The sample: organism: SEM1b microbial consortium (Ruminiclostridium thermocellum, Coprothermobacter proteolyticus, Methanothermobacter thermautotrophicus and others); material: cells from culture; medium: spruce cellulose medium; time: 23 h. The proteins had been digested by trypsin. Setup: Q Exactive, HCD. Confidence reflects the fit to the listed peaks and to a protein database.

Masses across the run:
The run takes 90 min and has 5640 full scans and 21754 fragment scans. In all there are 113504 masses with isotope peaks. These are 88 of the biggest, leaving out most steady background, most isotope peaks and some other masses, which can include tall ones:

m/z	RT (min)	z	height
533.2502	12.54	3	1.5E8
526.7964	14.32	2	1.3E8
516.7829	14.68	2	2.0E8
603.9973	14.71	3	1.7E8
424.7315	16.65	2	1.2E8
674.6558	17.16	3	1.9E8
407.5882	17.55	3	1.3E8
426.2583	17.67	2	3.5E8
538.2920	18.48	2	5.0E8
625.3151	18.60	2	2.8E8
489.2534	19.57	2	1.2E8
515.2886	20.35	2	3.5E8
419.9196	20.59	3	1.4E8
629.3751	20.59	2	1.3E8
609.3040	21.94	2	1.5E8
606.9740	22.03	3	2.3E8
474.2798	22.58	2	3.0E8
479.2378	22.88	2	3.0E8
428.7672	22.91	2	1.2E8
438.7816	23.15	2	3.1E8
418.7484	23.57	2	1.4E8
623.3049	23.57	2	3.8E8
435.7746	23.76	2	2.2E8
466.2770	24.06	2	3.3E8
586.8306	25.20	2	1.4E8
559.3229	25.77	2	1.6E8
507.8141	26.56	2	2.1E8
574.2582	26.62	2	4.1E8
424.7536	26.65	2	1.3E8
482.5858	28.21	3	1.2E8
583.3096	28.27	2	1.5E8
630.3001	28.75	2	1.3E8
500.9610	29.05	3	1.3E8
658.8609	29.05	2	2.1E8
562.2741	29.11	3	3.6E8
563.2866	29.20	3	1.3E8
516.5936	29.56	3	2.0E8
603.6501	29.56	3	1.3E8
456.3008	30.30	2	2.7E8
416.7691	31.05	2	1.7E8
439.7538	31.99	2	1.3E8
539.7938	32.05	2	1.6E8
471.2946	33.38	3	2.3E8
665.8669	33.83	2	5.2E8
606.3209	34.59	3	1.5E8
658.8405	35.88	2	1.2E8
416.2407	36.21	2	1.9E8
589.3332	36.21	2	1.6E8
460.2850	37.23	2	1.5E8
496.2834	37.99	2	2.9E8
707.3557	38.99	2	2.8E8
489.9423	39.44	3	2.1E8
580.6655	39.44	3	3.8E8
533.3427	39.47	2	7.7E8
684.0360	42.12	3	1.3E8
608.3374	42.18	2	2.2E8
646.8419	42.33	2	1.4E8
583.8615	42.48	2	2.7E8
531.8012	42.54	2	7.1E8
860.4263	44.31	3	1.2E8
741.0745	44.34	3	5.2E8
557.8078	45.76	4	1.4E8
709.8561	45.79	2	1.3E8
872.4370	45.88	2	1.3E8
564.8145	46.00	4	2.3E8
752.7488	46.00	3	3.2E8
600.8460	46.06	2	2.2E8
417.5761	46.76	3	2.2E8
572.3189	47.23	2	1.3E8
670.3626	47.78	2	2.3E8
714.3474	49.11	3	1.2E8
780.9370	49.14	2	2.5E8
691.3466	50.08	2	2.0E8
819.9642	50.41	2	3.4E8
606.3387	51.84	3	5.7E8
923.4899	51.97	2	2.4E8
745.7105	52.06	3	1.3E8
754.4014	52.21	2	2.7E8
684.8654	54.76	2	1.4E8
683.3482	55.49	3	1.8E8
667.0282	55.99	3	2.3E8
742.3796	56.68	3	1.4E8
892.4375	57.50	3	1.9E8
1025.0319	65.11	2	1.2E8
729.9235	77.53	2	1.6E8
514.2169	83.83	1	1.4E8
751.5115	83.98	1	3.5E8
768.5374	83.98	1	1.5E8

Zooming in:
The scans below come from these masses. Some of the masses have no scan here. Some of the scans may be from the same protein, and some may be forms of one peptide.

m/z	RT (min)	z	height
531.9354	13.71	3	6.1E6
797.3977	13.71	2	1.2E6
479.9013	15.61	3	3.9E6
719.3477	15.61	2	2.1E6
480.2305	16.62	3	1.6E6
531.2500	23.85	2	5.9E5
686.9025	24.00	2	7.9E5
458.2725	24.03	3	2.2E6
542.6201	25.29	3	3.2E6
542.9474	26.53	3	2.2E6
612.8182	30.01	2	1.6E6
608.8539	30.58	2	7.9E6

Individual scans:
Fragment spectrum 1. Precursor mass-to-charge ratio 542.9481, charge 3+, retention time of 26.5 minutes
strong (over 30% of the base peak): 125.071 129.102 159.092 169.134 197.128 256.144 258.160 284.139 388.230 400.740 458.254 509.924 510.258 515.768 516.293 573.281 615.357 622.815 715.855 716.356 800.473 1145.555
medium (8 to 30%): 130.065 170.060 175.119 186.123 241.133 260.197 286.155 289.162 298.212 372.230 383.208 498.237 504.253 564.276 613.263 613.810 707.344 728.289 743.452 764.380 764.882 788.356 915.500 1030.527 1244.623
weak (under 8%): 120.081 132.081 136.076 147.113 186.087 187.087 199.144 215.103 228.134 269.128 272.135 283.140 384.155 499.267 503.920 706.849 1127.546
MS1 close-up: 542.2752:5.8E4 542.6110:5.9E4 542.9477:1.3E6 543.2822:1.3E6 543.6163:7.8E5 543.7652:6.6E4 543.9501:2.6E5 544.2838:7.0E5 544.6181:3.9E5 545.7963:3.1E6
Marked peaks: 510.258 y13³⁺ isotope; 284.139 int PW; 622.815 y11²⁺; 509.924 y13³⁺; 615.357 y5; 573.281 y10²⁺; 400.740 y7²⁺; 256.144 int PW-CO; 516.293 y4; 716.356 y12²⁺ isotope; 715.855 y12²⁺; 458.254 y8²⁺; 258.160 int WV-CO; 169.134 a2; 159.092 immonium W; 515.768 y9²⁺; 800.473 y7; 388.230 y3; 1145.555 y10; 197.128 b2; 915.500 y8; 383.208 b3; 175.119 y1; 707.344 y12-NH3²⁺; 764.882 y13²⁺ isotope; 1030.527 y9; 286.155 int WV; 289.162 y2; 764.380 y13²⁺; 186.123 int GK; 613.810 y11-H2O²⁺; 498.237 int PWVD; 1244.623 y11; 372.230 y6²⁺; 613.263 int PWVDD; 564.276 y10-H2O²⁺; 728.289 int PWVDDN(+0.98); 743.452 y6; 215.103 int VD; 706.849 y12-H2O²⁺; 499.267 y4-NH3; 1127.546 y10-H2O; 272.135 y2-NH3; 228.134 int VQ
Candidate sequences:
#1 VPWVDDN(+0.98)GKVQVNR, 99%
From: Glutamate dehydrogenase (Cthe_0374, A3DCD3, Acetivibrio thermocellus)

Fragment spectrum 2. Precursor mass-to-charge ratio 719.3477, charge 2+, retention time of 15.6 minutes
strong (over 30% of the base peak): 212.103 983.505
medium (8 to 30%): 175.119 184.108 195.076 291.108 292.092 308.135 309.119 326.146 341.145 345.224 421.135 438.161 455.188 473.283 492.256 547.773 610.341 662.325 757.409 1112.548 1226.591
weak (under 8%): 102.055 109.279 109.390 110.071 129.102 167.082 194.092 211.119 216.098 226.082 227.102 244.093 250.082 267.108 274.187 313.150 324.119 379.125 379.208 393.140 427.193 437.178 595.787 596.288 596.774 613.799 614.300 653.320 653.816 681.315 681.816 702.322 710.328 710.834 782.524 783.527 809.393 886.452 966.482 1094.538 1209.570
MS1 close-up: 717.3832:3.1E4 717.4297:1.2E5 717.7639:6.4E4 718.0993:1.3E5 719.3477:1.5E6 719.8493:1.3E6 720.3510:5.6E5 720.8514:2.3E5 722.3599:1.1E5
Marked peaks: 983.505 y8; 212.103 b2; 195.076 b2-NH3; 1112.548 y9; 309.119 b3-NH3; 492.256 y8²⁺; 341.145 int PNE; 175.119 y1; 610.341 y5; 662.325 y11²⁺; 757.409 y6; 455.188 b4; 473.283 y4; 184.108 a2; 1226.591 y10; 326.146 b3; 345.224 y3; 547.773 y9-H2O²⁺; 438.161 b4-NH3; 308.135 b3-H2O; 886.452 y7; 244.093 int NE; 1094.538 y9-H2O; 227.102 int EP; 194.092 b2-H2O; 274.187 y2; 653.816 y11-NH3²⁺; 216.098 int NE-CO; 710.834 precursor-NH3²⁺; 1209.570 y10-NH3; 110.071 immonium H; 437.178 b4-H2O; 966.482 y8-NH3; 427.193 a4; 653.320 y11-H2O²⁺; 102.055 immonium E; 226.082 int NE-H2O; 379.208 y6²⁺; 614.300 y10²⁺ isotope; 710.328 int PEFHQA; 613.799 y10²⁺
Candidate sequences:
#1 NPNEPEFHQAVR, 99%
From: Glutamate dehydrogenase (Cthe_0374, A3DCD3, Acetivibrio thermocellus)

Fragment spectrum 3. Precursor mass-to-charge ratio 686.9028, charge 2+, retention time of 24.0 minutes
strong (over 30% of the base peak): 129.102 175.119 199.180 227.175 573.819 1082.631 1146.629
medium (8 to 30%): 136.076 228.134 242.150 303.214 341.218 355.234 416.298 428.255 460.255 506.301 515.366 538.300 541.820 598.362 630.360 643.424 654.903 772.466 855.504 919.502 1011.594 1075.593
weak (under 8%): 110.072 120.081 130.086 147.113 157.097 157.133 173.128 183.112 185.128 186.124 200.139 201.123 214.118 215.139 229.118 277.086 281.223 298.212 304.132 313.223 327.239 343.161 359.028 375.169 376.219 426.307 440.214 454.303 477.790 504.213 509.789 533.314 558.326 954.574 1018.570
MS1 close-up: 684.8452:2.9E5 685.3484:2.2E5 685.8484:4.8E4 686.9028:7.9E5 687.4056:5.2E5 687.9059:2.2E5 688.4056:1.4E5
Marked peaks: 199.180 a2; 227.175 b2; 573.819 y10²⁺; 175.119 y1; 129.102 int GV-CO; 1146.629 y10; 1082.631 y10-CH4SO; 541.820 y10-CH4SO²⁺; 855.504 y7-CH4SO; 919.502 y7; 772.466 y6; 538.300 y9²⁺; 1011.594 y9-CH4SO; 1075.593 y9; 654.903 precursor-CH4SO²⁺; 643.424 y5; 303.214 y2; 416.298 y3; 460.255 y7²⁺; 228.134 int QV; 630.360 y11²⁺; 242.150 int LAG; 355.234 b4; 506.301 y9-CH4SO²⁺; 515.366 y4; 341.218 int QVI; 598.362 y11-CH4SO²⁺; 428.255 y7-CH4SO²⁺; 298.212 b3; 426.307 a5; 509.789 y8²⁺; 200.139 int QV-CO; 157.133 int LA-CO; 185.128 int LA; 1018.570 y8; 954.574 y8-CH4SO; 477.790 y8-CH4SO²⁺; 327.239 a4; 157.097 int GV; 375.169 int AGVM(+15.99); 277.086 int M(+15.99)E; 304.132 int GVM(+15.99); 454.303 b5; 504.213 int VM(+15.99)EQ
Candidate sequences:
#1 LLAGVM(+15.99)EQVIKR, 99%
From: Glutamate dehydrogenase (Cthe_0374, A3DCD3, Acetivibrio thermocellus)

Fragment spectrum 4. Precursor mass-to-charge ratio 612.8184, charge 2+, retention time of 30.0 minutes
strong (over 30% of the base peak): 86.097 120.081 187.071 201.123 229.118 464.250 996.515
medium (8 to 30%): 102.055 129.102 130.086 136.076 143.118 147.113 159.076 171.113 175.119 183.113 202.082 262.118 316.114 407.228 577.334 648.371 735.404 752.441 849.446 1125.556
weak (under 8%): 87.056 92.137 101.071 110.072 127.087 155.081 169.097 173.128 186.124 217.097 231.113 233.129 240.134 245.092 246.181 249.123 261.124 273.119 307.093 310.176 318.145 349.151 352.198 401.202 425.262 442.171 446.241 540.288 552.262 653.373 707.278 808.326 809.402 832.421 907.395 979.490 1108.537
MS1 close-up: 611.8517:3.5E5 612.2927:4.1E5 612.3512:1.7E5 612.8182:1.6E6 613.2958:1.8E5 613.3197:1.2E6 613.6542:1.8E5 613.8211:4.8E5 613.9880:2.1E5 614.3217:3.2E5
Marked peaks: 201.123 a2; 229.118 b2; 464.250 y4; 86.097 immonium L/I; 120.081 immonium F; 996.515 y9; 849.446 y8; 136.076 immonium Y; 159.076 int SA; 735.404 y7; 129.102 y1-H2O; 577.334 y5; 147.113 y1; 407.228 y3; 143.118 int IG-CO; 648.371 y6; 202.082 int NS; 130.086 y1-NH3; 262.118 int FN; 1125.556 y10; 171.113 int IG; 155.081 int GP; 127.087 int GP-CO; 310.176 y2; 261.124 int PY; 979.490 y9-NH3; 318.145 int GPY; 87.056 immonium N; 832.421 y8-NH3; 233.129 int PY-CO; 273.119 int NSA; 349.151 int FNS; 1108.537 y10-NH3; 446.241 y4-H2O
Candidate sequences:
#1 VQ(+0.98)FNSAIGPYK, 99%
From: Glutamate dehydrogenase (Cthe_0374, A3DCD3, Acetivibrio thermocellus)

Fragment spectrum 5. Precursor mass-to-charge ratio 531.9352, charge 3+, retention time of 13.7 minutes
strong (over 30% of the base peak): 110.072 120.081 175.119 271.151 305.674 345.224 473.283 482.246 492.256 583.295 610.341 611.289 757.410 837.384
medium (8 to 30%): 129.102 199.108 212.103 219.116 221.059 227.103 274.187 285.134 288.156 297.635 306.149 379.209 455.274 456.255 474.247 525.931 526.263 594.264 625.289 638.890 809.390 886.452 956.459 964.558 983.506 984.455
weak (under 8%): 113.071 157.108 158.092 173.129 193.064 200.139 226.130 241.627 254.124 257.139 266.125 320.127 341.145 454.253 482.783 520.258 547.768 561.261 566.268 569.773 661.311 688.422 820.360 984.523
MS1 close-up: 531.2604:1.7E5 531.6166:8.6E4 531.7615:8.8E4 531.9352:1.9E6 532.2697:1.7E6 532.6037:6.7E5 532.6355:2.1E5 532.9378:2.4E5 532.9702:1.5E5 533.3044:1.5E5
Compared with scan 2, this peptide measures about 156.10 Da heavier. The peaks in common include that scan's y3, y4, y5, y6, y6²⁺, y7, y8 and y8²⁺. Shifted by that mass: that scan's b3 to 482.246 (b4 here), b4 to 611.289 (b5 here).
Marked peaks: 611.289 b5; 473.283 y4; 110.072 immonium H; 610.341 y5; 837.384 b7; 305.674 y5²⁺; 120.081 immonium F; 757.410 y6; 175.119 y1; 482.246 b4; 345.224 y3; 583.295 a5; 271.151 b2; 492.256 y8²⁺; 379.209 y6²⁺; 983.506 y8; 984.455 b8; 227.103 int EP; 526.263 precursor-NH3³⁺; 809.390 a7; 886.452 y7; 956.459 a8; 199.108 int EP-CO; 285.134 int FH; 212.103 int NP; 525.931 precursor-H2O³⁺; 306.149 b5²⁺; 594.264 b5-NH3; 625.289 b10²⁺; 274.187 y2; 297.635 b5-NH3²⁺; 456.255 y4-NH3; 455.274 y4-H2O; 254.124 b2-NH3; 547.768 y9-H2O²⁺; 158.092 y1-NH3; 157.108 y1-H2O; 257.139 int FH-CO; 241.627 b4²⁺; 561.261 b9²⁺; 266.125 int HQ; 341.145 int PNE; 820.360 b7-NH3; 454.253 a4
Candidate sequences:
#1 RNPNEPEFHQAVR, 99%
From: Glutamate dehydrogenase (Cthe_0374, A3DCD3, Acetivibrio thermocellus)

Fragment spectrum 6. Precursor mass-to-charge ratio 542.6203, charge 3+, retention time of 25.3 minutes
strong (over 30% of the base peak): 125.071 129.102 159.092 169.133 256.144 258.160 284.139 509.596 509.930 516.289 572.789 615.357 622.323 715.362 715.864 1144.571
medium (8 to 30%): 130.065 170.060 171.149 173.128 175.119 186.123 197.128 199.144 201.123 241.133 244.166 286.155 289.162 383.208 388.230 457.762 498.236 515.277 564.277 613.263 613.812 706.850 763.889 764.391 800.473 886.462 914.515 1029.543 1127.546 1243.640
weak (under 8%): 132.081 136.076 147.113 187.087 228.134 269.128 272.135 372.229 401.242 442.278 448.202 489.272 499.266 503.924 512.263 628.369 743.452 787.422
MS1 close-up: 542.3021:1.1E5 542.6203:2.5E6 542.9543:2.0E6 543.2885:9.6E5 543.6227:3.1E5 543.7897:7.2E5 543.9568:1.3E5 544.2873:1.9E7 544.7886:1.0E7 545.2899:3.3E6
Against scan 1, the neutral mass is about 0.98 Da lighter. Recurring here: scan 1's y1, y2, y3, y4, y5, y6, y6²⁺ and y7. Moved by the same mass, divided by the ion's charge: that scan's y8 to 914.515, y8²⁺ to 457.762, y9 to 1029.543, y9²⁺ to 515.277, y10 to 1144.571.
Marked peaks: 622.323 y11²⁺; 509.930 y13³⁺ isotope; 615.357 y5; 509.596 y13³⁺; 284.139 int PW; 715.864 y12²⁺ isotope; 516.289 y4; 715.362 y12²⁺; 256.144 int PW-CO; 572.789 y10²⁺; 159.092 immonium W; 258.160 int WV-CO; 169.133 a2; 1144.571 y10; 515.277 y9²⁺; 197.128 b2; 388.230 y3; 457.762 y8²⁺; 289.162 y2; 175.119 y1; 764.391 y13²⁺ isotope; 800.473 y7; 383.208 b3; 706.850 y12-NH3²⁺; 763.889 y13²⁺; 914.515 y8; 613.812 y11-NH3²⁺; 1243.640 y11; 186.123 int GK; 286.155 int WV; 1029.543 y9; 564.277 y10-NH3²⁺; 498.236 int PWVD; 1127.546 y10-NH3; 613.263 int PWVDD; 743.452 y6; 372.229 y6²⁺; 272.135 y2-NH3; 499.266 y4-NH3; 228.134 int VQ
Candidate sequences:
#1 VPWVDDNGKVQVNR, 99%
From: Glutamate dehydrogenase (Cthe_0374, A3DCD3, Acetivibrio thermocellus)

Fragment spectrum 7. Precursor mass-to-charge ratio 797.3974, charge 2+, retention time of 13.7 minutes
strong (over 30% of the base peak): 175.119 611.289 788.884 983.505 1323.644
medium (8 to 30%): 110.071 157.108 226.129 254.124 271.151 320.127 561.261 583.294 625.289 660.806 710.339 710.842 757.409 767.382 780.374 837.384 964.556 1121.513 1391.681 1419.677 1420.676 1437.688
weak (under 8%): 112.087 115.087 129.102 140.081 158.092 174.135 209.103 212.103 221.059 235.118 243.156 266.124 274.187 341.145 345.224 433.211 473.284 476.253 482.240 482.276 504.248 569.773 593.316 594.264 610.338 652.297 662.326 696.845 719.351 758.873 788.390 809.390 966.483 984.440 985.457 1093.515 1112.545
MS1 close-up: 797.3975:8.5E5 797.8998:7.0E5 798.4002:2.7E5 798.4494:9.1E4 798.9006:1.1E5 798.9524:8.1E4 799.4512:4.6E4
The same neutral mass as scan 5, in a different charge state and at about the same time. Shared peaks include scan 5's b10²⁺, y1, y2, y3, y4, y5, y6 and y8.
Marked peaks: 788.884 precursor-NH3²⁺; 983.505 y8; 175.119 y1; 611.289 b5; 1323.644 y11; 157.108 y1-H2O; 271.151 b2; 1437.688 y12; 660.806 b11²⁺; 625.289 b10²⁺; 757.409 y6; 254.124 b2-NH3; 837.384 b7; 1420.676 b12 isotope; 1419.677 b12; 710.842 b12²⁺ isotope; 710.339 b12²⁺; 561.261 b9²⁺; 583.294 a5; 1121.513 b9; 110.071 immonium H; 1391.681 a12; 212.103 int NP; 788.390 precursor-H2O²⁺; 112.087 immonium R-NH3; 662.326 y11²⁺; 594.264 b5-NH3; 809.390 a7; 719.351 y12²⁺; 610.338 y5; 473.284 y4; 274.187 y2; 1112.545 y9; 652.297 b11-NH3²⁺; 345.224 y3; 243.156 a2; 966.483 y8-NH3; 1093.515 a9; 158.092 y1-NH3; 341.145 int PNE; 593.316 y5-NH3; 266.124 int HQ
Candidate sequences:
#1 RNPNEPEFHQAVR, 99%
From: Glutamate dehydrogenase (Cthe_0374, A3DCD3, Acetivibrio thermocellus)

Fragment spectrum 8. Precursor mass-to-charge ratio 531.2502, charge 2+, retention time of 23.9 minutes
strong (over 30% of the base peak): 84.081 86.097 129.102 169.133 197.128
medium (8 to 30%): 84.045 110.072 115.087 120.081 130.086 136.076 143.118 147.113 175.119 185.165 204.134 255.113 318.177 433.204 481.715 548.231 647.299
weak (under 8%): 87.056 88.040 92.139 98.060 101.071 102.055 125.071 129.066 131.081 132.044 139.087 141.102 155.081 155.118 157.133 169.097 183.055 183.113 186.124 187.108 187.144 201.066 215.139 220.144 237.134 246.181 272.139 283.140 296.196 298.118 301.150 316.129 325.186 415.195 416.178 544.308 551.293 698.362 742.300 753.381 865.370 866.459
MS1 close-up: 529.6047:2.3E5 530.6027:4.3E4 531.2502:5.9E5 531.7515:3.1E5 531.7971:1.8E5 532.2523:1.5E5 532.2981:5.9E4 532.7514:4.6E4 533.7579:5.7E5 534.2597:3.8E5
Marked peaks: 169.133 a2; 129.102 y1-H2O; 84.081 immonium K-NH3; 197.128 b2; 647.299 y6; 147.113 y1; 204.134 y2; 318.177 y3; 130.086 y1-NH3; 548.231 y5; 481.715 y8²⁺; 433.204 y4; 87.056 immonium N; 301.150 y3-NH3; 186.124 y2-H2O; 187.108 y2-NH3; 415.195 b3; 416.178 y4-NH3; 88.040 immonium D; 865.370 y7
Candidate sequences:
#1 VPW(+31.99)VDDNGK, 90%
From: Glutamate dehydrogenase (Cthe_0374, A3DCD3, Acetivibrio thermocellus)

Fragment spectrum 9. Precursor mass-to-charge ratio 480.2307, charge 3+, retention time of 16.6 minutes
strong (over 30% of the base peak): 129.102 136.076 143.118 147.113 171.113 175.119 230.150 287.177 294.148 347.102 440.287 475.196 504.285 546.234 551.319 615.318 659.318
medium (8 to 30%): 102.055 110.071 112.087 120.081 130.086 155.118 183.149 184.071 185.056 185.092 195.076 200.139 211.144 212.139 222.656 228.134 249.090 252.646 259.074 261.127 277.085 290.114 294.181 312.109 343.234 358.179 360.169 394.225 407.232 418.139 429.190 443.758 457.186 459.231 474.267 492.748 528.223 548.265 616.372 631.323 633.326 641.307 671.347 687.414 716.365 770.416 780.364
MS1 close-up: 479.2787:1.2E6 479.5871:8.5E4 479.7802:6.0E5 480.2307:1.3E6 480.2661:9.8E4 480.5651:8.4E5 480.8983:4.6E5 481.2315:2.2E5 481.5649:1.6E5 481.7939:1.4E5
Marked peaks: 175.119 y1; 102.055 immonium E; 110.071 immonium H; 492.748 y8²⁺; 120.081 immonium F; 474.267 y4; 548.265 y9-H2O²⁺; 195.076 b2-NH3; 112.087 immonium R-NH3
Candidate sequences:
#1 NPNEPEFHQ(+0.98)AVR, 35%
From: Glutamate dehydrogenase (Cthe_0374, A3DCD3, Acetivibrio thermocellus), if the peptide is right

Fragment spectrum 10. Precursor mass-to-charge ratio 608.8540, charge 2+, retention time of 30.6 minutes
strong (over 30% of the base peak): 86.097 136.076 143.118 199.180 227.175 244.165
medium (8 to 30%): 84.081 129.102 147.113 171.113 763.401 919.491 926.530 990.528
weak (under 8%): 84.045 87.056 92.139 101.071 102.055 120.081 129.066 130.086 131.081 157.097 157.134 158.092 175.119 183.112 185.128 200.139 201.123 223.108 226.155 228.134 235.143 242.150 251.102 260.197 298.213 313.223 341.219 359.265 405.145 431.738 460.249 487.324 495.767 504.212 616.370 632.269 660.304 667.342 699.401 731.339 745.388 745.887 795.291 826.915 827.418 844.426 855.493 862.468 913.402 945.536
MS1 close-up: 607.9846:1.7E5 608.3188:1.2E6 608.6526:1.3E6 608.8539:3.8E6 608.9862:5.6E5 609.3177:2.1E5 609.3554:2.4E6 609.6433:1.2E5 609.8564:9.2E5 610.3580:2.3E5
Compared with scan 3, this peptide measures about 156.10 Da lighter. The peaks in common include that scan's b2 and b3. Shifted by that mass: scan 3's y2 to 147.113 (y1 here), y3 to 260.197 (y2 here), y4 to 359.265 (y3 here), y5 to 487.324 (y4 here), y6 to 616.370 (y5 here).
Marked peaks: 86.097 immonium L/I; 199.180 a2; 227.175 b2; 990.528 y9; 147.113 y1; 926.530 y9-CH4SO; 129.102 y1-H2O; 919.491 y8; 763.401 y6; 84.081 immonium K-NH3; 855.493 y8-CH4SO; 130.086 y1-NH3; 260.197 y2; 228.134 int QV; 616.370 y5; 699.401 y6-CH4SO; 157.134 int LA-CO; 431.738 y7²⁺; 495.767 y9²⁺; 487.324 y4; 185.128 int LA; 242.150 int LAG; 862.468 y7; 157.097 int GV; 504.212 int VM(+15.99)EQ; 200.139 int QV-CO; 359.265 y3; 298.213 b3; 745.388 y6-H2O; 405.145 int M(+15.99)EQ; 460.249 y8²⁺; 101.071 immonium Q; 341.219 int QVI; 102.055 immonium E; 129.066 int AG; 84.045 immonium E-H2O
Candidate sequences:
#1 LLAGVM(+15.99)EQVIK, 99%
From: Glutamate dehydrogenase (Cthe_0374, A3DCD3, Acetivibrio thermocellus)

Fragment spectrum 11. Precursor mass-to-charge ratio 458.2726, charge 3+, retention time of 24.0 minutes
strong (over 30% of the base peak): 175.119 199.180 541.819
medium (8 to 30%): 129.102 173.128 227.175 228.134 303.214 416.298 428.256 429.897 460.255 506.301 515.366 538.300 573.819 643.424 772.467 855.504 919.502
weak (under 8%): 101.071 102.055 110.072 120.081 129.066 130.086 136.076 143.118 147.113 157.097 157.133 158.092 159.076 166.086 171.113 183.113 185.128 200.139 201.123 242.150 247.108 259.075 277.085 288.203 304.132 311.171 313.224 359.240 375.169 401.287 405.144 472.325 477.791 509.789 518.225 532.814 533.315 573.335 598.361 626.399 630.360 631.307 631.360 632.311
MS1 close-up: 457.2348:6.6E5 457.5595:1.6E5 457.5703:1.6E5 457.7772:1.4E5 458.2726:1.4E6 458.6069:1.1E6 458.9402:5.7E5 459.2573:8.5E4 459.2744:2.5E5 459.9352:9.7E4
Same neutral mass as scan 3, at another charge and at about the same time. Shared peaks include scan 3's y5, y6, y7, y7²⁺, y8²⁺, y9²⁺, y10²⁺ and y11²⁺.
Marked peaks: 199.180 a2; 175.119 y1; 541.819 y10-CH4SO²⁺; 573.819 y10²⁺; 227.175 b2; 129.102 int GV-CO; 772.467 y6; 460.255 y7²⁺; 855.504 y7-CH4SO; 228.134 int QV; 538.300 y9²⁺; 643.424 y5; 416.298 y3; 428.256 y7-CH4SO²⁺; 515.366 y4; 303.214 y2; 506.301 y9-CH4SO²⁺; 919.502 y7; 509.789 y8²⁺; 477.791 y8-CH4SO²⁺; 157.133 int LA-CO; 277.085 int M(+15.99)E; 375.169 int AGVM(+15.99); 157.097 int GV; 598.361 y11-CH4SO²⁺; 185.128 int LA; 102.055 immonium E; 242.150 int LAG; 630.360 y11²⁺; 304.132 int GVM(+15.99); 101.071 immonium Q; 129.066 int AG; 200.139 y3-NH3²⁺; 405.144 int M(+15.99)EQ; 259.075 int M(+15.99)E-H2O; 626.399 y5-NH3; 158.092 y1-NH3
Candidate sequences:
#1 LLAGVM(+15.99)EQVIKR, 99%
From: Glutamate dehydrogenase (Cthe_0374, A3DCD3, Acetivibrio thermocellus)

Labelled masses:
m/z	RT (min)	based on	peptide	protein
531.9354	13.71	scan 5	RNPNEPEFHQAVR	Glutamate dehydrogenase (A3DCD3)
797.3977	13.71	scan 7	RNPNEPEFHQAVR	Glutamate dehydrogenase (A3DCD3)
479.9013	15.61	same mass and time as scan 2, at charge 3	NPNEPEFHQAVR	Glutamate dehydrogenase (A3DCD3)
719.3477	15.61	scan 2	NPNEPEFHQAVR	Glutamate dehydrogenase (A3DCD3)
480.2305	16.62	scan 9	NPNEPEFHQ(+0.98)AVR (only a guess)	Glutamate dehydrogenase (A3DCD3), if the peptide is right
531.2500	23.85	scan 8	VPW(+31.99)VDDNGK	Glutamate dehydrogenase (A3DCD3)
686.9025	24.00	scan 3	LLAGVM(+15.99)EQVIKR	Glutamate dehydrogenase (A3DCD3)
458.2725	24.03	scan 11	LLAGVM(+15.99)EQVIKR	Glutamate dehydrogenase (A3DCD3)
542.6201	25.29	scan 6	VPWVDDNGKVQVNR	Glutamate dehydrogenase (A3DCD3)
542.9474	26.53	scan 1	VPWVDDN(+0.98)GKVQVNR	Glutamate dehydrogenase (A3DCD3)
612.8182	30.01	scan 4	VQ(+0.98)FNSAIGPYK	Glutamate dehydrogenase (A3DCD3)
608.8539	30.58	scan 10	LLAGVM(+15.99)EQVIK	Glutamate dehydrogenase (A3DCD3)

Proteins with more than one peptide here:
- Scans 1, 2, 3, 4, 5, 6, 7, 8, 10 and 11: 7 peptides of Glutamate dehydrogenase (Cthe_0374, A3DCD3, Acetivibrio thermocellus). These scans cover residues 3-26, 62-75 and 79-89 of its 444 residues. Scan 9 may belong here too.